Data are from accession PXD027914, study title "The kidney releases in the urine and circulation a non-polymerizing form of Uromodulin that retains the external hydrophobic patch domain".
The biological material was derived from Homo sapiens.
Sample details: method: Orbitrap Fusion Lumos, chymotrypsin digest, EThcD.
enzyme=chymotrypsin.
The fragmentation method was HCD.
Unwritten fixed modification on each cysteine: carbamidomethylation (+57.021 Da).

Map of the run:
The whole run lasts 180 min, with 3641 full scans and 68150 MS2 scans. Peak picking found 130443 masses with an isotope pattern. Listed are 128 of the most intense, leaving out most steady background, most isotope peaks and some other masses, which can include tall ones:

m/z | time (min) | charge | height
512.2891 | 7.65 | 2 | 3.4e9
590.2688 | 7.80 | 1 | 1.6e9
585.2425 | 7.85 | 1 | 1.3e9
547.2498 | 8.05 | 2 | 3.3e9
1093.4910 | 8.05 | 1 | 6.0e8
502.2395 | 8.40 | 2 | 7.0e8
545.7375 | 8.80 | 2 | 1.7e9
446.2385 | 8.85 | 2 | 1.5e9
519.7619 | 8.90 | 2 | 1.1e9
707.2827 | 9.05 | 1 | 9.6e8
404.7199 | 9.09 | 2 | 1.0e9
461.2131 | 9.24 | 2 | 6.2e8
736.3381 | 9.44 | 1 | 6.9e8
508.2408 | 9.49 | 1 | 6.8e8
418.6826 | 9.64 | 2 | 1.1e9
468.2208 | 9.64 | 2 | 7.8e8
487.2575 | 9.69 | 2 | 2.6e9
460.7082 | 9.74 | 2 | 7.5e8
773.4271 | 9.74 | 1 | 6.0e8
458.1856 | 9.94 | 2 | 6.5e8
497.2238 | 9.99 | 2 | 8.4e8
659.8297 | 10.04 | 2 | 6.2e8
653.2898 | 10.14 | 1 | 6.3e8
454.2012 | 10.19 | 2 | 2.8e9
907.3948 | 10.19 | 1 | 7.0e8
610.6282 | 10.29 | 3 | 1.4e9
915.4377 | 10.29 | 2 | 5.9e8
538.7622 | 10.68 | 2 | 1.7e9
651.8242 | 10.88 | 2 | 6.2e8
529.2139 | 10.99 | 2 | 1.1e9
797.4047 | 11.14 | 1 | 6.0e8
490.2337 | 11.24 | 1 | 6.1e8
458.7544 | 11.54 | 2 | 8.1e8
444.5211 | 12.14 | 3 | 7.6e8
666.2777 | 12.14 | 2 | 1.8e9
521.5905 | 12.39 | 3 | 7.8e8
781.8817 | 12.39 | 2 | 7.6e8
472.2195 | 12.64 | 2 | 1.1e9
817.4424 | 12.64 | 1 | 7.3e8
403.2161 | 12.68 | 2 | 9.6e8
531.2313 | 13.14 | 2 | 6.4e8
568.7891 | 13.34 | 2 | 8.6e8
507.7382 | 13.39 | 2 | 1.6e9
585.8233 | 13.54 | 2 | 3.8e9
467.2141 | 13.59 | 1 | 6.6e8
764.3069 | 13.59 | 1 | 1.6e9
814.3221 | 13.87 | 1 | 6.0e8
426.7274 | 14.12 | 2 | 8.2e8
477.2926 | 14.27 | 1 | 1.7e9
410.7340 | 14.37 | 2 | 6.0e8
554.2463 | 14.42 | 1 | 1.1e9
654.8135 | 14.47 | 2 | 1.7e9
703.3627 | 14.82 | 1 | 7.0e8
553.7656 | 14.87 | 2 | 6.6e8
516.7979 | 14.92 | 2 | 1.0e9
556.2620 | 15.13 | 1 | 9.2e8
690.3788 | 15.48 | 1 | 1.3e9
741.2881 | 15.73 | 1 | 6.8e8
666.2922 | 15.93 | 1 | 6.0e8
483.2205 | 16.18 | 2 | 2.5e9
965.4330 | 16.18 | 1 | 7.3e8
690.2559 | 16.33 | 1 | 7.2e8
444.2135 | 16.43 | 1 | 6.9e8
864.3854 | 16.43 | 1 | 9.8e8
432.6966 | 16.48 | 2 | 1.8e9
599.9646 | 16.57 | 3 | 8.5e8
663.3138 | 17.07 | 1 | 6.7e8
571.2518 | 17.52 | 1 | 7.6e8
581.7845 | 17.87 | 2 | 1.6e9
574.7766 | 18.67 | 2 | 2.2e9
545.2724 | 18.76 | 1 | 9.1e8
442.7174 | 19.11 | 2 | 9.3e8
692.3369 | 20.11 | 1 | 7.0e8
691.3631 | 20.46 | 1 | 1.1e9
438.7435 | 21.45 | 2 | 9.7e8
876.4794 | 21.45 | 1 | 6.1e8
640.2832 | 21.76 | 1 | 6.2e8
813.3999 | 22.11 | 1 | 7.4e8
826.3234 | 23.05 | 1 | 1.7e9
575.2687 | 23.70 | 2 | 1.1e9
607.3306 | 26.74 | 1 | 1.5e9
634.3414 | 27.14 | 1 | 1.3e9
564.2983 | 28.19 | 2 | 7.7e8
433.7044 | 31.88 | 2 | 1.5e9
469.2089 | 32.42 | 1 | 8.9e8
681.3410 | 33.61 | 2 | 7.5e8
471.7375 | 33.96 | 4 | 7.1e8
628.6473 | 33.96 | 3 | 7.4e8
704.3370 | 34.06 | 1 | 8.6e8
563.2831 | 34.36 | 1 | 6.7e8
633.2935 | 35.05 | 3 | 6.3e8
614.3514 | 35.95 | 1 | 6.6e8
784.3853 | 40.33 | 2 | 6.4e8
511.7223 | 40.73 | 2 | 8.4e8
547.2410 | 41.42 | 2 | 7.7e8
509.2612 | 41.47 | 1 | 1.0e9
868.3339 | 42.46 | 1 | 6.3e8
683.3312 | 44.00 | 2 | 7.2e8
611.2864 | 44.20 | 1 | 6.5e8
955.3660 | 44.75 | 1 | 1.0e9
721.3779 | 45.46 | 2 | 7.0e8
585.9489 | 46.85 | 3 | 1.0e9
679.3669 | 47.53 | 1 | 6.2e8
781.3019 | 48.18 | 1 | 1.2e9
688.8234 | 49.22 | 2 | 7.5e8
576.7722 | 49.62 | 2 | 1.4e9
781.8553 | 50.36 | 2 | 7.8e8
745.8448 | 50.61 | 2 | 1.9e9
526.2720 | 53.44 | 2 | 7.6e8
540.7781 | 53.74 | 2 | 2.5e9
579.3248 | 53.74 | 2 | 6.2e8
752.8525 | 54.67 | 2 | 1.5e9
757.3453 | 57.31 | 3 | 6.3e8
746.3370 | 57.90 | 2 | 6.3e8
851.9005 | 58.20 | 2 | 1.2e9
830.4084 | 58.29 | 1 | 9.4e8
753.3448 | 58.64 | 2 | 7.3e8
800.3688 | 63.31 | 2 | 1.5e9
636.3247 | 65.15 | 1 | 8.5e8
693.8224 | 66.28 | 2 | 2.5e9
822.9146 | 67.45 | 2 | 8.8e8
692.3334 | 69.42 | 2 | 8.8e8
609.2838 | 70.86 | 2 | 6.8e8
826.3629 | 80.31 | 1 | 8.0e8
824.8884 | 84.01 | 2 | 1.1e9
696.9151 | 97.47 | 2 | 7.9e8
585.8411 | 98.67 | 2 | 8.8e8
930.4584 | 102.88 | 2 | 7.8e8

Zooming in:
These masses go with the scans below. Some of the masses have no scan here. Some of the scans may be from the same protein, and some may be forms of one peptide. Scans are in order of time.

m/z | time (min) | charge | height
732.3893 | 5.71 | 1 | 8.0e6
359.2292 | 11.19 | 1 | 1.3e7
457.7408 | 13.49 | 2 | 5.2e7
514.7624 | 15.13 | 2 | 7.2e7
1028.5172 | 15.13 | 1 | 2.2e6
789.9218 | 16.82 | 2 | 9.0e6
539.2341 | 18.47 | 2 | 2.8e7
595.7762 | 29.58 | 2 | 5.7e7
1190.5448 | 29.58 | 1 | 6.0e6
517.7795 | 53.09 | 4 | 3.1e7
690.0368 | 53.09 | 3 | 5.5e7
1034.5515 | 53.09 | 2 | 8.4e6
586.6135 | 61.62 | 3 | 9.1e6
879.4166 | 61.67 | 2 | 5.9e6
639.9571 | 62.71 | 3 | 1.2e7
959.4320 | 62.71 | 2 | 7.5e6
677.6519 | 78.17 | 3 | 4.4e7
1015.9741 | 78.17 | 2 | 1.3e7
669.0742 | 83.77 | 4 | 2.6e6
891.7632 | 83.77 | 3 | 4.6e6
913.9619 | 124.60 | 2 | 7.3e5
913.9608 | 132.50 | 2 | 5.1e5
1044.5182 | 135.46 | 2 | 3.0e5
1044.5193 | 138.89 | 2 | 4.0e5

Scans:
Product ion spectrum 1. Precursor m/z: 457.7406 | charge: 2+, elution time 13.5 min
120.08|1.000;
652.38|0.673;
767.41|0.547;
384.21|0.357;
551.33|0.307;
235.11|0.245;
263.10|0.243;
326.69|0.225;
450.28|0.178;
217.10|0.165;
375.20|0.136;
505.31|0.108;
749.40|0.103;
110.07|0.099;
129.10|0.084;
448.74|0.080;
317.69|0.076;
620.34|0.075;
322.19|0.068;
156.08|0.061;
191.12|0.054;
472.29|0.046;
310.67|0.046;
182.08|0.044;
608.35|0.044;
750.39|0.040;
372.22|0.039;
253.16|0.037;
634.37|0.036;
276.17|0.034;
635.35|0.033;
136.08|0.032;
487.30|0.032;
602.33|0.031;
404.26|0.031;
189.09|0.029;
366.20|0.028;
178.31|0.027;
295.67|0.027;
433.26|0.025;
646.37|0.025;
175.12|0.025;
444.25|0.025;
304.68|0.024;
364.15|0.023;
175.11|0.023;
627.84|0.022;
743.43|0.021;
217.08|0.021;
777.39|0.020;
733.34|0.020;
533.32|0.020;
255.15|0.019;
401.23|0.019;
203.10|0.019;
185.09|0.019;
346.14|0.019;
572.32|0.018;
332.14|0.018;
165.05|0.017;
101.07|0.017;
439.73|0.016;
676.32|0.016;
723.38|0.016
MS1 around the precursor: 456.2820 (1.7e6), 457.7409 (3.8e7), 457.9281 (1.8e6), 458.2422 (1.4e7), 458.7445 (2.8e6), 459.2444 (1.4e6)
Interpreted peaks: {"y2+": 322.19, "y3+": 450.28, "y4+": 551.33, "y4++": 276.17, "y5+": 652.38, "y5++": 326.69, "y6+": 767.41, "y6++": 384.21, "b2+": 263.10, "b3+": 364.15, "b6+": 749.40, "b6++": 375.20, "y3-NH3+": 433.26, "y4-H2O+": 533.32, "y5-H2O+": 634.37, "y5-NH3+": 635.35, "y5-H2O++": 317.69, "y6-NH3+": 750.39, "b3-H2O+": 346.14, "b6-H2O++": 366.20, "a2+": 235.11, "p-H2O++": 448.74, "TT-CO internal": 175.11, "TT-H2O internal": 185.09, "DT-CO internal": 189.09, "TT internal": 203.10, "DT internal": 217.08, "TTKR internal": 487.30, "imm. F": 120.08}
Candidates:
1) FDTTKRF (prob. 99%)

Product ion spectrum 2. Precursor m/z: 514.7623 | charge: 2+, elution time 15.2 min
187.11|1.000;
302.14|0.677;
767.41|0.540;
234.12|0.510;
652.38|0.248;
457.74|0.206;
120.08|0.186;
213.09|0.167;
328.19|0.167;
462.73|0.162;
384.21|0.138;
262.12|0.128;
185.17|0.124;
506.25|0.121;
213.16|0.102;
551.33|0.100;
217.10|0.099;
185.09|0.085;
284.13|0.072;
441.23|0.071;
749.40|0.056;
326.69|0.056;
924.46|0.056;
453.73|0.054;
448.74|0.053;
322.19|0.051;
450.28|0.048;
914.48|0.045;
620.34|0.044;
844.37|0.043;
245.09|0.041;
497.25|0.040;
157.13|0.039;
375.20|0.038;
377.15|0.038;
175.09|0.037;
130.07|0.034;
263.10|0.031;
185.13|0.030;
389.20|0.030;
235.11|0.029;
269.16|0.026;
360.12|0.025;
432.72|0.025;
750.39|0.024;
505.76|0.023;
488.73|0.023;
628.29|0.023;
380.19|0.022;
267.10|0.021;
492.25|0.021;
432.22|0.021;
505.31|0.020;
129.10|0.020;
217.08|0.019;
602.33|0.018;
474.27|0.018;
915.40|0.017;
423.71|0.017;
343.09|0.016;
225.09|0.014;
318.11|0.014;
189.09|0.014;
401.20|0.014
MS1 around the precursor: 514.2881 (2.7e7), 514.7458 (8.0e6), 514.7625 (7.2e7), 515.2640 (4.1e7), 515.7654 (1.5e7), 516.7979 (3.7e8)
Compared with scan 1, the neutral mass is about 114.04 Da heavier. The peaks in common include that scan's y2+, y3+, y4+, y5+, y5++, y6+ and y6++. Shifted by that mass, divided by the ion's charge: that scan's b2+ to 377.15 (b3+ here), b6++ to 432.22 (b7++ here).
Interpreted peaks: {"y2+": 322.19, "y3+": 450.28, "y4+": 551.33, "y5+": 652.38, "y5++": 326.69, "y6+": 767.41, "y6++": 384.21, "y7+": 914.48, "y7++": 457.74, "b2+": 262.12, "b3+": 377.15, "b7++": 432.22, "y6-H2O+": 749.40, "y6-NH3+": 750.39, "y6-H2O++": 375.20, "y7-H2O++": 448.74, "b2-NH3+": 245.09, "b3-NH3+": 360.12, "b7-NH3++": 423.71, "a2+": 234.12, "p-H2O++": 505.76, "p-NH3++": 506.25, "DT-CO internal": 189.09, "DT internal": 217.08, "FD-CO internal": 235.11, "FD internal": 263.10, "imm. F": 120.08}
Candidates:
1) NFDTTKRF (prob. 99%)

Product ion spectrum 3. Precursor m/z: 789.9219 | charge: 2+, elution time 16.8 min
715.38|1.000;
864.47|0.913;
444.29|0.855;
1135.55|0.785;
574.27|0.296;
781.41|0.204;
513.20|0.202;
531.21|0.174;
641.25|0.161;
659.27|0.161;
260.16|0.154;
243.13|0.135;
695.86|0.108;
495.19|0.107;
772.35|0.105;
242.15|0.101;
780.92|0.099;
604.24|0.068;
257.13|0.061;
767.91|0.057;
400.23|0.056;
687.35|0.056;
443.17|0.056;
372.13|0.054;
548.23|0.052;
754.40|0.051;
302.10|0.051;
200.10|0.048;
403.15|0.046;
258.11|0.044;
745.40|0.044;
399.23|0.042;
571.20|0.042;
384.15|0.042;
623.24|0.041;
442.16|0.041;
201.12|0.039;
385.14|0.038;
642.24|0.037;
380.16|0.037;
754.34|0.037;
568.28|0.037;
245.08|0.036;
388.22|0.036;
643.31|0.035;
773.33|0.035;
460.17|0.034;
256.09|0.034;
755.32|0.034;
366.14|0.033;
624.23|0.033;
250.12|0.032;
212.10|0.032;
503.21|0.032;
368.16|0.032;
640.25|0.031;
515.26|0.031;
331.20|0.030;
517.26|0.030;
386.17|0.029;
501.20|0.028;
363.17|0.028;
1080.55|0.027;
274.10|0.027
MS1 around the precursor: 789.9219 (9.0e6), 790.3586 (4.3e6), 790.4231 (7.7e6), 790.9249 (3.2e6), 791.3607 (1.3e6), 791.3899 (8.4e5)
Interpreted peaks: {"y4+": 444.29, "y8+": 864.47, "y10+": 1080.55, "b7+": 715.38, "b11+": 1135.55, "b11++": 568.28, "b13++": 695.86, "b14++": 745.40, "b13-NH3++": 687.35, "p-H2O++": 780.92, "p-NH3++": 781.41}
Candidates:
1) LTAGRTDPAHDVRVA (prob. 90%)

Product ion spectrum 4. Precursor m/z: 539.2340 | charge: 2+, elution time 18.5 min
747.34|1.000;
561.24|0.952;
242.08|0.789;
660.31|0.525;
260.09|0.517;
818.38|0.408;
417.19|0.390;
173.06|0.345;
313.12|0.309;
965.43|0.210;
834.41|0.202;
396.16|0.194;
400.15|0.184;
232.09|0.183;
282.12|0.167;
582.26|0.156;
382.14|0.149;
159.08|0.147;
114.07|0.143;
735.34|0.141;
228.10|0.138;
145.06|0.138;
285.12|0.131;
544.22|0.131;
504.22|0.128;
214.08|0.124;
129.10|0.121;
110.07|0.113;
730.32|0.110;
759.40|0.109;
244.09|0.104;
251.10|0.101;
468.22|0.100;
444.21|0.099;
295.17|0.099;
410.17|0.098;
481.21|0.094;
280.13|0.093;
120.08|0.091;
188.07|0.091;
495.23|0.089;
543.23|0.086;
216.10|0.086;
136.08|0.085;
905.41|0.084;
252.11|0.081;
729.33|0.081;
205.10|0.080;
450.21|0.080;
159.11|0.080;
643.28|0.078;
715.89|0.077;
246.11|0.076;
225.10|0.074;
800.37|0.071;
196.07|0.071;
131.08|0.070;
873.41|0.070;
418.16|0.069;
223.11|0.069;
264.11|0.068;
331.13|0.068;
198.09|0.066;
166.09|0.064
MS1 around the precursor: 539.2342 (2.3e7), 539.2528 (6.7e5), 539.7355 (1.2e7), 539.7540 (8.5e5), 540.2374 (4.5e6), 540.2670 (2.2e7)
Interpreted peaks: {"y1+": 166.09, "y2+": 280.13, "y3+": 417.19, "y4+": 504.22, "y5+": 561.24, "y6+": 660.31, "y7+": 747.34, "y8+": 818.38, "y9+": 905.41, "b2+": 173.06, "b3+": 260.09, "b4+": 331.13, "b5+": 418.16, "y5-H2O+": 543.23, "y5-NH3+": 544.22, "y6-NH3+": 643.28, "y7-H2O+": 729.33, "y7-NH3+": 730.32, "y8-H2O+": 800.37, "y9-H2O++": 444.21, "b3-H2O+": 242.08, "b4-H2O+": 313.12, "b5-H2O+": 400.15, "a2+": 145.06, "a3+": 232.09, "SA-CO internal": 131.08, "SA internal": 159.08, "GSA-H2O internal": 198.09, "GSA internal": 216.10, "SH internal": 225.10, "SAS-H2O internal": 228.10, "SAS internal": 246.11, "HN internal": 252.11, "GSH-H2O internal": 264.11, "GSH internal": 282.12, "GSHN internal": 396.16, "imm. H": 110.07, "imm. F": 120.08}
Candidates:
1) DGSASVGSHNF (prob. 99%)

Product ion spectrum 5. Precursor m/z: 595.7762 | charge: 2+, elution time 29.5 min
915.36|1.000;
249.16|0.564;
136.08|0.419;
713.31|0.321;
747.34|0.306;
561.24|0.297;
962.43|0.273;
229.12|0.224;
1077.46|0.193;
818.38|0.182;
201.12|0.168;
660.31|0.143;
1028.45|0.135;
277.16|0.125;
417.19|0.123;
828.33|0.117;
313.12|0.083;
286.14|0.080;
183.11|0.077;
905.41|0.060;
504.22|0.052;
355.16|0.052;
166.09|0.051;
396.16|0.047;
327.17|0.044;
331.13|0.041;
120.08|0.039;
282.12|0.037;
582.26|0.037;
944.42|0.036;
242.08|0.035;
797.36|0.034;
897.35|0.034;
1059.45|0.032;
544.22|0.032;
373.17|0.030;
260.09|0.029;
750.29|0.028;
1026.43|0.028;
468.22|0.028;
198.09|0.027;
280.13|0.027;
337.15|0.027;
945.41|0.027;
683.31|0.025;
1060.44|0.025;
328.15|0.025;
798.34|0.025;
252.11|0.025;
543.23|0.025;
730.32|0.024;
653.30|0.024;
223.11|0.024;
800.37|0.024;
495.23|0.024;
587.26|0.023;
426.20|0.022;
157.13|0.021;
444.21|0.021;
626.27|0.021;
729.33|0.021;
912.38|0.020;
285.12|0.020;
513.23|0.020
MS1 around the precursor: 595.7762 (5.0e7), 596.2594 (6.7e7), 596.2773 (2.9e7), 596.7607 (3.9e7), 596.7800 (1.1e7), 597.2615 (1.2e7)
Against scan 4, this peptide measures about 113.08 Da heavier. Recurring here: that scan's y2+, y3+, y4+, y5+, y6+, y7+, y8+ and y9+. Shifted by that mass: that scan's b2+ to 286.14 (b3+ here), b3+ to 373.17 (b4+ here), b4+ to 444.21 (b5+ here).
Interpreted peaks: {"y1+": 166.09, "y2+": 280.13, "y3+": 417.19, "y4+": 504.22, "y5+": 561.24, "y6+": 660.31, "y7+": 747.34, "y8+": 818.38, "y9+": 905.41, "y10+": 962.43, "y11+": 1077.46, "b2+": 229.12, "b3+": 286.14, "b4+": 373.17, "b5+": 444.21, "b11++": 513.23, "y5-H2O+": 543.23, "y5-NH3+": 544.22, "y7-H2O+": 729.33, "y7-NH3+": 730.32, "y8-H2O+": 800.37, "y10-H2O+": 944.42, "y10-NH3+": 945.41, "y11-H2O+": 1059.45, "y11-NH3+": 1060.44, "b4-H2O+": 355.16, "b5-H2O+": 426.20, "a2+": 201.12, "DGS-H2O internal": 242.08, "HN internal": 252.11, "DGS internal": 260.09, "GSH internal": 282.12, "DGSA internal": 331.13, "GSHN internal": 396.16, "imm. F": 120.08}
Candidates:
1) LDGSASVGSHNF (prob. 99%)

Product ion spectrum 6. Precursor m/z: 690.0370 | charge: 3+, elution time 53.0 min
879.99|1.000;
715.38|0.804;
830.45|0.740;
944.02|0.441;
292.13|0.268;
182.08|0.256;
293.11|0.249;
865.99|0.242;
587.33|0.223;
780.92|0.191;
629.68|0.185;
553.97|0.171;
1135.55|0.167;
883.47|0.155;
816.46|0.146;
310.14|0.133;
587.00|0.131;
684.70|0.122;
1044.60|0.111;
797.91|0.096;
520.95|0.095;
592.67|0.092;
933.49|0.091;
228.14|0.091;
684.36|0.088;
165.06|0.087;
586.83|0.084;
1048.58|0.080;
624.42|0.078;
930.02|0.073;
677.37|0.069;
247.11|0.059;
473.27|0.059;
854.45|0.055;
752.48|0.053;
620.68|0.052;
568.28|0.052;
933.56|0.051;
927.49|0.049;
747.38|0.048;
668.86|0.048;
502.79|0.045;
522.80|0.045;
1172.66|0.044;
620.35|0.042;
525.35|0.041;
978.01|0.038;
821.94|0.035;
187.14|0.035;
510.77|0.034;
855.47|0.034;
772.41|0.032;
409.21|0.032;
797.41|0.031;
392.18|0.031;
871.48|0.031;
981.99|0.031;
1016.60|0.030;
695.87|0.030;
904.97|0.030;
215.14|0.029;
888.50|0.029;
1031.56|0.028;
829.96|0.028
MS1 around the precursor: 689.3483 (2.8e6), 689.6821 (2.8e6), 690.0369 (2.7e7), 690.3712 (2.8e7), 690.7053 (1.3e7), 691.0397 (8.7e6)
Compared with scan 3, this peptide measures about 489.26 Da heavier. Recurring here: scan 3's b7+, b11+, b11++ and b13++. Shifted by that mass: scan 3's y4+ to 933.56 (y8+ here).
Interpreted peaks: {"y1+": 182.08, "y2+": 310.14, "y3+": 409.21, "y8+": 933.56, "y9+": 1048.58, "y12++": 677.37, "y17++": 927.49, "y18++": 978.01, "b2+": 215.14, "b7+": 715.38, "b9+": 883.47, "b10++": 510.77, "b11+": 1135.55, "b11++": 568.28, "b13++": 695.87, "b15++": 780.92, "b16++": 830.45, "b17++": 879.99, "b18++": 944.02, "y2-H2O+": 292.13, "y2-NH3+": 293.11, "y3-NH3+": 392.18, "y9-NH3+": 1031.56, "y12-NH3++": 668.86, "y15-H2O++": 854.45, "b15-NH3++": 772.41, "b16-NH3++": 821.94, "b17-NH3++": 871.48, "a2+": 187.14, "a9+": 855.47, "p-NH3+++": 684.36, "VQ internal": 228.14, "p-NH3+++ M+1": 684.70}
Candidates:
1) LTAGRTDPAHDVRVAVVQY (prob. 99%)

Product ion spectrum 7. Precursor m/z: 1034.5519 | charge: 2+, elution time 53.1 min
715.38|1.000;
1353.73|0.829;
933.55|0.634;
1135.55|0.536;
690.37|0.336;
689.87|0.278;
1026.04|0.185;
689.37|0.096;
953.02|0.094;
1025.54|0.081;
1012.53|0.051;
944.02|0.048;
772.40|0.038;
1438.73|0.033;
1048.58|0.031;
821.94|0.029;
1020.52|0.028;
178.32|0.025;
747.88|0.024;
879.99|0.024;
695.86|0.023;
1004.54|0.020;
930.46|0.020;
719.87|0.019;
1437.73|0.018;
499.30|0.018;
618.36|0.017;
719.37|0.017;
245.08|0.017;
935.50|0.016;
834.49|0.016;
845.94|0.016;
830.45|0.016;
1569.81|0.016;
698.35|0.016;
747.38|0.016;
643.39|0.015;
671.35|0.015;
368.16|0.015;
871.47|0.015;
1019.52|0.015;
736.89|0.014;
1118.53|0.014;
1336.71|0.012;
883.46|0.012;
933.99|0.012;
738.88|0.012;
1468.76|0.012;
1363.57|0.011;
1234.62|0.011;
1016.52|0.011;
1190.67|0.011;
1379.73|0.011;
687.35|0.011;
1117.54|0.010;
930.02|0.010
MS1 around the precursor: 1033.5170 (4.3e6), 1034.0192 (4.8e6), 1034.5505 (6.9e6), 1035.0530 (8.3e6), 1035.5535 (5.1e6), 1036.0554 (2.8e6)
Same neutral mass as scan 6, at another charge and at about the same time. Shared peaks include that scan's b9+, b11+, b13++, b16++, b17++, b18++, y8+ and y9+.
Interpreted peaks: {"y7+": 834.49, "y8+": 933.55, "y9+": 1048.58, "y12+": 1353.73, "y13+": 1468.76, "y14+": 1569.81, "b5+": 499.30, "b7+": 715.38, "b9+": 883.46, "b10+": 1020.52, "b11+": 1135.55, "b12+": 1234.62, "b13++": 695.86, "b16++": 830.45, "b17++": 879.99, "b18++": 944.02, "y12-NH3+": 1336.71, "b7-NH3+": 698.35, "b11-H2O+": 1117.54, "b11-NH3+": 1118.53, "b13-NH3++": 687.35, "b14-NH3++": 736.89, "b15-NH3++": 772.40, "b16-NH3++": 821.94, "b17-NH3++": 871.47, "b18-NH3++": 935.50, "p-H2O++": 1025.54, "p-NH3++": 1026.04}
Candidates:
1) LTAGRTDPAHDVRVAVVQY (prob. 99%)

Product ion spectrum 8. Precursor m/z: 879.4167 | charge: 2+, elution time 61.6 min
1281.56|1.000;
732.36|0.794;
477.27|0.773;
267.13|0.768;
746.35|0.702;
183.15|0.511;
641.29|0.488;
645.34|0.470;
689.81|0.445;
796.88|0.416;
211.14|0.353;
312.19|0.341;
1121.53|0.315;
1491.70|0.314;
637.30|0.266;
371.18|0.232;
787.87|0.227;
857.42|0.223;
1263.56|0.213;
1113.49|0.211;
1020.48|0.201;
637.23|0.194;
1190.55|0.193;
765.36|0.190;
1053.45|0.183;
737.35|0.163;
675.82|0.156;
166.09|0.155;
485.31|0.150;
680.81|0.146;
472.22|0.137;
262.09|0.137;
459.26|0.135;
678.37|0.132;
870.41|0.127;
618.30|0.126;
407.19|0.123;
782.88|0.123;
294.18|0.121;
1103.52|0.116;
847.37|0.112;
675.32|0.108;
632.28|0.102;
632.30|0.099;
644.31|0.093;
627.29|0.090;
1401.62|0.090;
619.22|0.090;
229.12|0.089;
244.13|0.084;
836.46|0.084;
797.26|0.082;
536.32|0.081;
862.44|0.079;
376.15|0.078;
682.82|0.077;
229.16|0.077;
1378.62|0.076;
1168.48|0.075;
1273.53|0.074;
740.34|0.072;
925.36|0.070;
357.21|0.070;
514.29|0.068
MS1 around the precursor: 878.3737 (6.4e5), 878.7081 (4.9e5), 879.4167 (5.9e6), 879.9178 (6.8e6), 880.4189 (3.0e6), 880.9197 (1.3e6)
Interpreted peaks: {"y1+": 166.09, "y2+": 267.13, "y4+": 477.27, "y5+": 637.30, "y9+": 1113.49, "y10+": 1273.53, "y11+": 1401.62, "y12++": 765.36, "b2+": 229.12, "b3+": 357.21, "b4+": 485.31, "b5+": 645.34, "b7+": 857.42, "b8+": 1020.48, "b9+": 1121.53, "b10+": 1281.56, "b10++": 641.29, "b11+": 1378.62, "b11++": 689.81, "b12+": 1491.70, "b12++": 746.35, "b13++": 796.88, "y4-H2O+": 459.26, "b9-H2O+": 1103.52, "b10-H2O+": 1263.56, "b10-H2O++": 632.28, "b11-H2O++": 680.81, "b12-H2O++": 737.35, "b13-H2O++": 787.87, "p-H2O++": 870.41, "PI-CO internal": 183.15, "PI internal": 211.14, "DK internal": 244.13, "TC internal": 262.09, "PIT-H2O internal": 294.18, "PIT internal": 312.19, "CPI internal": 371.18, "PDY internal": 376.15, "TCPI internal": 472.22, "PDYTC internal": 637.23}
Candidates:
1) IDKKCPDYTCPITF (prob. 99%)

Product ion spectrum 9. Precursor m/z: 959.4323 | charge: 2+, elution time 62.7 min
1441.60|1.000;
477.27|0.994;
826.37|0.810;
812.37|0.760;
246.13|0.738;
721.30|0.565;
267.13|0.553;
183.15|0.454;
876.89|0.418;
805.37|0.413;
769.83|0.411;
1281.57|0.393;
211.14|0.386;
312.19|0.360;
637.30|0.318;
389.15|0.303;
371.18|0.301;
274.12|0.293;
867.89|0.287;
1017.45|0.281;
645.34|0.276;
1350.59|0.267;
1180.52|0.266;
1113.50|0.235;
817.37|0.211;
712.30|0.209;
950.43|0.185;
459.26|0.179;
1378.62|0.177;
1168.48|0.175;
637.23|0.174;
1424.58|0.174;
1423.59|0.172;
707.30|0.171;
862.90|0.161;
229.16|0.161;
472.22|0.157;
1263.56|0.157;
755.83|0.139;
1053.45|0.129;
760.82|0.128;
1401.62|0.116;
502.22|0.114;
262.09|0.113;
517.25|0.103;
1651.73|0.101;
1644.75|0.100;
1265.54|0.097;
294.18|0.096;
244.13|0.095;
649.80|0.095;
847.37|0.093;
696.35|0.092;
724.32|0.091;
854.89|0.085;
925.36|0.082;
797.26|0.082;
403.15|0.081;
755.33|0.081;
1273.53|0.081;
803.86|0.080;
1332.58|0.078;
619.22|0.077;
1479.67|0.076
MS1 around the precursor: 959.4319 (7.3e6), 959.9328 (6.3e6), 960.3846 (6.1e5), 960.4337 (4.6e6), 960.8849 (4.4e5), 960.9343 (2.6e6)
Against scan 8, this peptide measures about 160.03 Da heavier. Shared peaks include scan 8's y2+, y4+, y5+, y9+, y10+ and y11+. Shifted by that mass: that scan's b2+ to 389.15 (b3+ here), b3+ to 517.25 (b4+ here), b4+ to 645.34 (b5+ here), b5+ to 805.37 (b6+ here), b7+ to 1017.45 (b8+ here).
Interpreted peaks: {"y2+": 267.13, "y4+": 477.27, "y5+": 637.30, "y9+": 1113.50, "y10+": 1273.53, "y11+": 1401.62, "y13+": 1644.75, "b2+": 274.12, "b3+": 389.15, "b4+": 517.25, "b5+": 645.34, "b6+": 805.37, "b8+": 1017.45, "b9+": 1180.52, "b10+": 1281.57, "b11+": 1441.60, "b11++": 721.30, "b12++": 769.83, "b13+": 1651.73, "b13++": 826.37, "b14++": 876.89, "y4-H2O+": 459.26, "b10-H2O+": 1263.56, "b11-H2O+": 1423.59, "b11-NH3+": 1424.58, "b11-H2O++": 712.30, "b12-H2O++": 760.82, "b13-H2O++": 817.37, "b14-H2O++": 867.89, "a2+": 246.13, "p-H2O++": 950.43, "PI-CO internal": 183.15, "PI internal": 211.14, "DK internal": 244.13, "TC internal": 262.09, "PIT-H2O internal": 294.18, "PIT internal": 312.19, "CPI internal": 371.18, "TCPI internal": 472.22, "PDYTC internal": 637.23}
Candidates:
1) CIDKKCPDYTCPITF (prob. 99%)

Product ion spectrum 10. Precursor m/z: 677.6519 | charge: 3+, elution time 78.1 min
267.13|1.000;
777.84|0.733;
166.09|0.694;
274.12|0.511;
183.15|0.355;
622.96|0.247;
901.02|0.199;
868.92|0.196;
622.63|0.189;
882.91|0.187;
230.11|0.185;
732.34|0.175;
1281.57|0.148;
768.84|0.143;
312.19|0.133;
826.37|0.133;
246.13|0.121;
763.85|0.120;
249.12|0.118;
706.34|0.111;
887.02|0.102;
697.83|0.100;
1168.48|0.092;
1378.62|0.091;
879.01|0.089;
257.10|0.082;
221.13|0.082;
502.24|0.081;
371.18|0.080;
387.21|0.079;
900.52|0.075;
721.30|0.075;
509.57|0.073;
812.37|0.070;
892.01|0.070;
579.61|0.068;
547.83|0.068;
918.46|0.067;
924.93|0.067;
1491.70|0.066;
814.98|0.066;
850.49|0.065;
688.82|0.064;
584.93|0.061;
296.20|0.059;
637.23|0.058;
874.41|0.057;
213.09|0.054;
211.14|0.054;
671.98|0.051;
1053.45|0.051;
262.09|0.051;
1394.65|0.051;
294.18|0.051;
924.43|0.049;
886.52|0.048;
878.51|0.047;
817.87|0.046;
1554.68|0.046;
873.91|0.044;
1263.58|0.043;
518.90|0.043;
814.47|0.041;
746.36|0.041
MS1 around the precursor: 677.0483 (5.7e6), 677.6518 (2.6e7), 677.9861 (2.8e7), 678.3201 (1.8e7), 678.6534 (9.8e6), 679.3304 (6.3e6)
Against scan 9, the neutral mass is about 113.08 Da heavier. Recurring here: that scan's y2+. Shifted by that mass: scan 9's b2+ to 387.21 (b3+ here), b3+ to 502.24 (b4+ here), b6+ to 918.46 (b7+ here), b10+ to 1394.65 (b11+ here), b11+ to 1554.68 (b12+ here).
Interpreted peaks: {"y1+": 166.09, "y2+": 267.13, "b2+": 274.12, "b3+": 387.21, "b4+": 502.24, "b7+": 918.46, "b11+": 1394.65, "b11++": 697.83, "b12+": 1554.68, "b12++": 777.84, "b13++": 826.37, "b14++": 882.91, "y2-H2O+": 249.12, "b11-H2O++": 688.82, "b12-H2O++": 768.84, "b14-H2O++": 873.91, "b15-H2O++": 924.43, "a2+": 246.13, "p-NH3+++": 671.98, "PI-CO internal": 183.15, "PI internal": 211.14, "PD internal": 213.09, "TC internal": 262.09, "PIT-H2O internal": 294.18, "PIT internal": 312.19, "CPI internal": 371.18, "PDYTC internal": 637.23, "b14-H2O++ M+1": 874.41, "b15-H2O++ M+1": 924.93}
Candidates:
1) ICIDKKCPDYTCPITF (prob. 99%)

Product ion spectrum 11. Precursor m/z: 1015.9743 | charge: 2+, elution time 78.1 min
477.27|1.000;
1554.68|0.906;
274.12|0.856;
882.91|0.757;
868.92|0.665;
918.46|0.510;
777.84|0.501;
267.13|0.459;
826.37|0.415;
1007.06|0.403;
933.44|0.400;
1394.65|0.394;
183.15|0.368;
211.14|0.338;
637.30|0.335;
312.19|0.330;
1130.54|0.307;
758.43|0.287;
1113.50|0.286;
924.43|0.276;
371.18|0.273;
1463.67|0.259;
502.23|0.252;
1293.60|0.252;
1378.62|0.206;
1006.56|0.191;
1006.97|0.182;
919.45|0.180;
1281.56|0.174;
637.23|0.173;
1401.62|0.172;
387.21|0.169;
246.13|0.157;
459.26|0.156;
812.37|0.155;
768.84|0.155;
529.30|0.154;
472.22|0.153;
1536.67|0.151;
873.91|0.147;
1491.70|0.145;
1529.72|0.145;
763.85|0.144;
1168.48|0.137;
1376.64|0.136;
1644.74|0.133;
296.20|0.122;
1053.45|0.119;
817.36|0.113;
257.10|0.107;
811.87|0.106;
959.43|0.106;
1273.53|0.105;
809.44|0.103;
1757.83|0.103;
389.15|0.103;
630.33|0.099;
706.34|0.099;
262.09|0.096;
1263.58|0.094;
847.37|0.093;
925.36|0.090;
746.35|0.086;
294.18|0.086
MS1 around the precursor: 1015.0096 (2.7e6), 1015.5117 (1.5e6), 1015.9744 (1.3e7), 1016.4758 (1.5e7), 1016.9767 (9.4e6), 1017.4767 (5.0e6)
The same neutral mass as scan 10, at another charge and at about the same time. The peaks in common include that scan's b4+, b7+, b11+, b12+, b12++, b13++, b14++ and y2+.
Interpreted peaks: {"y2+": 267.13, "y4+": 477.27, "y5+": 637.30, "y9+": 1113.50, "y10+": 1273.53, "y11+": 1401.62, "y12+": 1529.72, "y13+": 1644.74, "y14+": 1757.83, "y15++": 959.43, "b2+": 274.12, "b3+": 387.21, "b4+": 502.23, "b5+": 630.33, "b6+": 758.43, "b7+": 918.46, "b9+": 1130.54, "b10+": 1293.60, "b11+": 1394.65, "b12+": 1554.68, "b12++": 777.84, "b13++": 826.37, "b14++": 882.91, "b15++": 933.44, "y4-H2O+": 459.26, "b11-H2O+": 1376.64, "b12-H2O+": 1536.67, "b12-H2O++": 768.84, "b13-H2O++": 817.36, "b14-H2O++": 873.91, "b15-H2O++": 924.43, "a2+": 246.13, "p-H2O++": 1006.97, "PI-CO internal": 183.15, "PI internal": 211.14, "TC internal": 262.09, "PIT-H2O internal": 294.18, "PIT internal": 312.19, "CPI internal": 371.18, "CID internal": 389.15, "TCPI internal": 472.22, "PDYTC internal": 637.23}
Candidates:
1) ICIDKKCPDYTCPITF (prob. 99%)

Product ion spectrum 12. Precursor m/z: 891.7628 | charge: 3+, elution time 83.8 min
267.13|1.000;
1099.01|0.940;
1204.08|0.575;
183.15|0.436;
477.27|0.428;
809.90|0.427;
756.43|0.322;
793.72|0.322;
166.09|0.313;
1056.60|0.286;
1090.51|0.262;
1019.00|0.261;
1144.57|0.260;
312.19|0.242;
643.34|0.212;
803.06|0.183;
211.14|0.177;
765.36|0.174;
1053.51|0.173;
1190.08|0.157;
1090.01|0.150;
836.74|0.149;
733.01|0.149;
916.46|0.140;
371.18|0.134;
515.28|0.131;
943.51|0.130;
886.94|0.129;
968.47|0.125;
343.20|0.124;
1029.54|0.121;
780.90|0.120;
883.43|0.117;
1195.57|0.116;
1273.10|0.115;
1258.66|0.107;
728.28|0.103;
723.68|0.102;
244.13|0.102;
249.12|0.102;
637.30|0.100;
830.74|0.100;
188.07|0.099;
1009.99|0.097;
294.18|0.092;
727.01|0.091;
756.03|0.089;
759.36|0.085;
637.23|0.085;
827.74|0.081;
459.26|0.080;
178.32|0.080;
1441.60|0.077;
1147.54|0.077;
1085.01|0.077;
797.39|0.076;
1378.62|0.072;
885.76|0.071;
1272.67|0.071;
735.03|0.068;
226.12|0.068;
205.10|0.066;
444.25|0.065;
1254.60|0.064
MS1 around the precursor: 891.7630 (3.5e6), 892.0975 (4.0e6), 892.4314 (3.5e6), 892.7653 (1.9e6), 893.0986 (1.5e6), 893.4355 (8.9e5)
Relative to scan 11, the neutral mass is about 642.33 Da heavier. Recurring here: that scan's y2+, y4+ and y5+. Shifted by that mass, divided by the ion's charge: scan 11's b2+ to 916.46 (b8+ here), b3+ to 1029.54 (b9+ here), b4+ to 1144.57 (b10+ here), b5+ to 1272.67 (b11+ here), b12++ to 1099.01 (b18++ here).
Interpreted peaks: {"y1+": 166.09, "y2+": 267.13, "y4+": 477.27, "y5+": 637.30, "y12++": 765.36, "y21++": 1273.10, "b2+": 244.13, "b3+": 343.20, "b4+": 444.25, "b5+": 515.28, "b6+": 643.34, "b7+": 756.43, "b8+": 916.46, "b9+": 1029.54, "b10+": 1144.57, "b11+": 1272.67, "b13++": 780.90, "b15++": 886.94, "b16++": 968.47, "b17++": 1019.00, "b18++": 1099.01, "b19++": 1147.54, "b20++": 1204.08, "b21++": 1254.60, "y2-H2O+": 249.12, "y4-H2O+": 459.26, "b2-H2O+": 226.12, "b17-H2O++": 1009.99, "b18-H2O++": 1090.01, "b18-NH3++": 1090.51, "b20-NH3++": 1195.57, "p-H2O+++": 885.76, "PI-CO internal": 183.15, "PI internal": 211.14, "PIT-H2O internal": 294.18, "PIT internal": 312.19, "CPI internal": 371.18, "PDYTC internal": 637.23}
Candidates:
1) KN(deam)VTAQICIDKKCPDYTCPITF (prob. 98%)

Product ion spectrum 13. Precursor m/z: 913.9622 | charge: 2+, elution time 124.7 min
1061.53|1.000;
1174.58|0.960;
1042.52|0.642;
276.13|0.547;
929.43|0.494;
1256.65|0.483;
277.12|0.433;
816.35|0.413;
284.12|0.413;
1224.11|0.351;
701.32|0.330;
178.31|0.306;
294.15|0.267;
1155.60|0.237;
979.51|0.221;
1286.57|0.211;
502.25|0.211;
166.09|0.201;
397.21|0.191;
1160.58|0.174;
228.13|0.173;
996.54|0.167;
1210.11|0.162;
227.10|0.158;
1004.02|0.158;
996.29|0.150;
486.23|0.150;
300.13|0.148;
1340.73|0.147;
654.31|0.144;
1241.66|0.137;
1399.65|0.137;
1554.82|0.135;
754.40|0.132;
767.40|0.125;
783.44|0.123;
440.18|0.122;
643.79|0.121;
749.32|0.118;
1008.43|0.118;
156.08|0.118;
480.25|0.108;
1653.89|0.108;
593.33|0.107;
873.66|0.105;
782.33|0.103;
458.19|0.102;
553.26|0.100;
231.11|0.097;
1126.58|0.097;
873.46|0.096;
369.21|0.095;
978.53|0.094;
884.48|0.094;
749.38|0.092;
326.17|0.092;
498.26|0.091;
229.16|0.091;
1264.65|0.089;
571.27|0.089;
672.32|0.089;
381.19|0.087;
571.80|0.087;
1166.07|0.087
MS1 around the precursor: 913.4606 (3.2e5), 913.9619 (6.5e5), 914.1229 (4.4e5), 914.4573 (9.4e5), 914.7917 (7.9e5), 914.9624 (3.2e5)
Interpreted peaks: {"y1+": 156.08, "y3+": 300.13, "y5+": 486.23, "y8+": 701.32, "y9+": 816.35, "y10+": 929.43, "y11+": 1042.52, "y12+": 1155.60, "y13+": 1256.65, "b5+": 458.19, "b6+": 571.27, "b7+": 672.32, "y4-H2O+": 381.19, "b5-H2O+": 440.18, "b6-H2O+": 553.26, "b7-H2O+": 654.31, "b8-H2O+": 767.40, "PAD internal": 284.12, "PADI internal": 397.21, "PADIT internal": 498.26}
Candidates:
1) SSPADITILLDGSASVGSH (prob. 99%)

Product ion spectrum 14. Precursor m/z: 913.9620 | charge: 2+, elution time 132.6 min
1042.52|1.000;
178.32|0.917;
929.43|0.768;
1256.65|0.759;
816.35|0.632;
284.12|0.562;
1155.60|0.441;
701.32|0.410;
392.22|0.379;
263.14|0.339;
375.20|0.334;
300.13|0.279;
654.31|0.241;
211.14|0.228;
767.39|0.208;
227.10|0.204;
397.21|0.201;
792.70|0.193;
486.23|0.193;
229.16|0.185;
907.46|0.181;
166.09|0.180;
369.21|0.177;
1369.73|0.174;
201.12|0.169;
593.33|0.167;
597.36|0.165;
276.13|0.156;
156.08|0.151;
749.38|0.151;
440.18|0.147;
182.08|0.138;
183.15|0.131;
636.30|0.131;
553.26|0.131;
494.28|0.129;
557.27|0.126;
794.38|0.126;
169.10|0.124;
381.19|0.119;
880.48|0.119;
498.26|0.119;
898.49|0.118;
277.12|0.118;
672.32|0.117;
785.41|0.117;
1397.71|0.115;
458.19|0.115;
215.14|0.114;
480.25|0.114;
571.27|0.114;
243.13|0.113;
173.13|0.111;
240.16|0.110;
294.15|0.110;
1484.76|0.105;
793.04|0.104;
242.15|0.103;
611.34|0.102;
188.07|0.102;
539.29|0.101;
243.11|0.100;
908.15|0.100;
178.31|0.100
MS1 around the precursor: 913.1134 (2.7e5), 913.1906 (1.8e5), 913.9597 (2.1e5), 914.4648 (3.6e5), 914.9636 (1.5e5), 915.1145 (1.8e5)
Same precursor as scan 13, but 8 min later. The peaks in common include that scan's y3+, y5+, y8+, y9+, y10+, y11+, y12+ and y13+.
Interpreted peaks: {"y1+": 156.08, "y2+": 243.11, "y3+": 300.13, "y5+": 486.23, "y6+": 557.27, "y8+": 701.32, "y9+": 816.35, "y10+": 929.43, "y11+": 1042.52, "y12+": 1155.60, "y13+": 1256.65, "y14+": 1369.73, "y15+": 1484.76, "b5+": 458.19, "b6+": 571.27, "b7+": 672.32, "b8+": 785.41, "b9+": 898.49, "y4-H2O+": 381.19, "b5-H2O+": 440.18, "b6-H2O+": 553.26, "b7-H2O+": 654.31, "b8-H2O+": 767.39, "b9-H2O+": 880.48, "PA internal": 169.10, "IT internal": 215.14, "PAD internal": 284.12, "PADI internal": 397.21, "PADIT internal": 498.26, "PADITI internal": 611.34}
Candidates:
1) SSPADITILLDGSASVGSH (prob. 99%)

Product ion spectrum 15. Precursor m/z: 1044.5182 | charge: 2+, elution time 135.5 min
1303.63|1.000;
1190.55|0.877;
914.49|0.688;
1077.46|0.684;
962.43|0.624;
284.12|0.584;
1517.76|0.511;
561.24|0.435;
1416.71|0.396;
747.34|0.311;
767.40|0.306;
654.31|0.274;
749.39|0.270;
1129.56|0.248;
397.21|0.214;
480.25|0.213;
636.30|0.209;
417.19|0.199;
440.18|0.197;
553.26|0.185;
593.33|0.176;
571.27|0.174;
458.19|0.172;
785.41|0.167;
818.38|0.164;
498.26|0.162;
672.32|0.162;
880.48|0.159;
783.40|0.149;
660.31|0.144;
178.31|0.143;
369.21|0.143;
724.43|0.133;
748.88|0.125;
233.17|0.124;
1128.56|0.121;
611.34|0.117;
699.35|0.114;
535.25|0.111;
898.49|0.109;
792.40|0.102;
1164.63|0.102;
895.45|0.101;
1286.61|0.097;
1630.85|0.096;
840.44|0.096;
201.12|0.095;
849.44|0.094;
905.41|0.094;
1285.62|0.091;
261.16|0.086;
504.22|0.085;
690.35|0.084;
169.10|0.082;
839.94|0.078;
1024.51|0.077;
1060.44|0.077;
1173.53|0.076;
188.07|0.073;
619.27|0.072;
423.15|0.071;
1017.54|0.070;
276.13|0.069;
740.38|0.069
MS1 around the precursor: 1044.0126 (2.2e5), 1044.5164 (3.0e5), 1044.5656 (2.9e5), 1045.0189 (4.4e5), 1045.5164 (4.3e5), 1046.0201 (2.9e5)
Compared with scan 13, this peptide measures about 261.11 Da heavier. The peaks in common include that scan's b5+, b6+ and b7+. Shifted by that mass: scan 13's y1+ to 417.19 (y3+ here), y3+ to 561.24 (y5+ here), y5+ to 747.34 (y7+ here), y8+ to 962.43 (y10+ here), y9+ to 1077.46 (y11+ here).
Interpreted peaks: {"y3+": 417.19, "y4+": 504.22, "y5+": 561.24, "y6+": 660.31, "y7+": 747.34, "y8+": 818.38, "y9+": 905.41, "y10+": 962.43, "y11+": 1077.46, "y12+": 1190.55, "y13+": 1303.63, "y14+": 1416.71, "y15+": 1517.76, "y16+": 1630.85, "b5+": 458.19, "b6+": 571.27, "b7+": 672.32, "b8+": 785.41, "b9+": 898.49, "y11-NH3+": 1060.44, "y12-NH3+": 1173.53, "y13-H2O+": 1285.62, "y13-NH3+": 1286.61, "b5-H2O+": 440.18, "b6-H2O+": 553.26, "b7-H2O+": 654.31, "b8-H2O+": 767.40, "b9-H2O+": 880.48, "PA internal": 169.10, "PAD internal": 284.12, "PADI internal": 397.21, "PADIT internal": 498.26, "PADITI internal": 611.34}
Candidates:
1) SSPADITILLDGSASVGSHNF (prob. 99%)

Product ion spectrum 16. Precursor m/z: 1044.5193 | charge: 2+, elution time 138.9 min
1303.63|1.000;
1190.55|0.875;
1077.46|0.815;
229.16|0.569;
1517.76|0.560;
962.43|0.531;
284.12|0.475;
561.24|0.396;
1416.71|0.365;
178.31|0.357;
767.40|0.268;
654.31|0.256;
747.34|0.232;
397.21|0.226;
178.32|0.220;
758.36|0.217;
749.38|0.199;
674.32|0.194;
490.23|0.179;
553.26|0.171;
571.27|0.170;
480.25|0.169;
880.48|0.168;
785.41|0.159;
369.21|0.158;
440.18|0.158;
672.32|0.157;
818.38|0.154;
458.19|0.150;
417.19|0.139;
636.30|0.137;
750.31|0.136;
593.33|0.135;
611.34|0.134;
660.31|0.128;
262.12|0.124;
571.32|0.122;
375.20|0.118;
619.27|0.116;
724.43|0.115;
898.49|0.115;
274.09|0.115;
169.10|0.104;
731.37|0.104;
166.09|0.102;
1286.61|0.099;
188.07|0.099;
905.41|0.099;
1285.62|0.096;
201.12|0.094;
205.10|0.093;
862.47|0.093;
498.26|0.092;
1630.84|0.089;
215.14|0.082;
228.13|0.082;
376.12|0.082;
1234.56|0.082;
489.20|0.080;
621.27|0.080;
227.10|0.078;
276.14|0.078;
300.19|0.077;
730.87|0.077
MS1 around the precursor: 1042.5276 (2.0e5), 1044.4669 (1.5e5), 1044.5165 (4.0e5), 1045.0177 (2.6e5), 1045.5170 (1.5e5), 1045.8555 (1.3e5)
The same precursor as scan 15, but 3 min later. Shared peaks include scan 15's y9+, y10+, y11+, y12+, y13+, y14+, y15+ and y16+.
Interpreted peaks: {"y1+": 166.09, "y3+": 417.19, "y5+": 561.24, "y6+": 660.31, "y7+": 747.34, "y8+": 818.38, "y9+": 905.41, "y10+": 962.43, "y11+": 1077.46, "y12+": 1190.55, "y13+": 1303.63, "y14+": 1416.71, "y15+": 1517.76, "y16+": 1630.84, "b5+": 458.19, "b6+": 571.27, "b7+": 672.32, "b8+": 785.41, "b9+": 898.49, "y2-H2O+": 262.12, "y13-H2O+": 1285.62, "y13-NH3+": 1286.61, "b5-H2O+": 440.18, "b6-H2O+": 553.26, "b7-H2O+": 654.31, "b8-H2O+": 767.40, "b9-H2O+": 880.48, "PA internal": 169.10, "IT internal": 215.14, "PAD internal": 284.12, "PADI internal": 397.21, "PADIT internal": 498.26, "PADITI internal": 611.34}
Candidates:
1) SSPADITILLDGSASVGSHNF (prob. 99%)

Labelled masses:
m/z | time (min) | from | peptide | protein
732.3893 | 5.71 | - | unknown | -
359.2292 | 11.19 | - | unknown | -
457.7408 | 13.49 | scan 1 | FDTTKRF | COL6A1
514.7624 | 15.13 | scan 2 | NFDTTKRF | COL6A1
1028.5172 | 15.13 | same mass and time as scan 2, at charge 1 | NFDTTKRF | COL6A1
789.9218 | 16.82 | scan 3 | LTAGRTDPAHDVRVA | COL6A1
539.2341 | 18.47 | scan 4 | DGSASVGSHNF | COL6A1
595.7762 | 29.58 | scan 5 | LDGSASVGSHNF | COL6A1
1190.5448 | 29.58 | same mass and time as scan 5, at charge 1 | LDGSASVGSHNF | COL6A1
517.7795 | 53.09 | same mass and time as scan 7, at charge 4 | LTAGRTDPAHDVRVAVVQY | COL6A1
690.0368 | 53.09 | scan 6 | LTAGRTDPAHDVRVAVVQY | COL6A1
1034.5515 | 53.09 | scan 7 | LTAGRTDPAHDVRVAVVQY | COL6A1
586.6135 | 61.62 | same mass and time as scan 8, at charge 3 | IDKKCPDYTCPITF | COL6A1
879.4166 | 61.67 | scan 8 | IDKKCPDYTCPITF | COL6A1
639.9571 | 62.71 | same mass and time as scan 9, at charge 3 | CIDKKCPDYTCPITF | COL6A1
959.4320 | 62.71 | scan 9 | CIDKKCPDYTCPITF | COL6A1
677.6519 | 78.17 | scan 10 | ICIDKKCPDYTCPITF | COL6A1
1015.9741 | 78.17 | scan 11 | ICIDKKCPDYTCPITF | COL6A1
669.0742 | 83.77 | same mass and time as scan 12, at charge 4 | KN(deam)VTAQICIDKKCPDYTCPITF | COL6A1
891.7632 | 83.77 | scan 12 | KN(deam)VTAQICIDKKCPDYTCPITF | COL6A1
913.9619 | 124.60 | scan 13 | SSPADITILLDGSASVGSH | COL6A1
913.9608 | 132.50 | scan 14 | SSPADITILLDGSASVGSH | COL6A1
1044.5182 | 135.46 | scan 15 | SSPADITILLDGSASVGSHNF | COL6A1
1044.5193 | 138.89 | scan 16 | SSPADITILLDGSASVGSHNF | COL6A1

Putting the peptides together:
- Scans 1, 2, 3, 4, 5, 6, 7, 8, 9, 10, 11, 12, 13, 14, 15 and 16: 12 peptides of Collagen alpha-1(VI) chain (COL6A1, P12109). These scans cover residues 803-851 and 860-878 of its 1028 residues.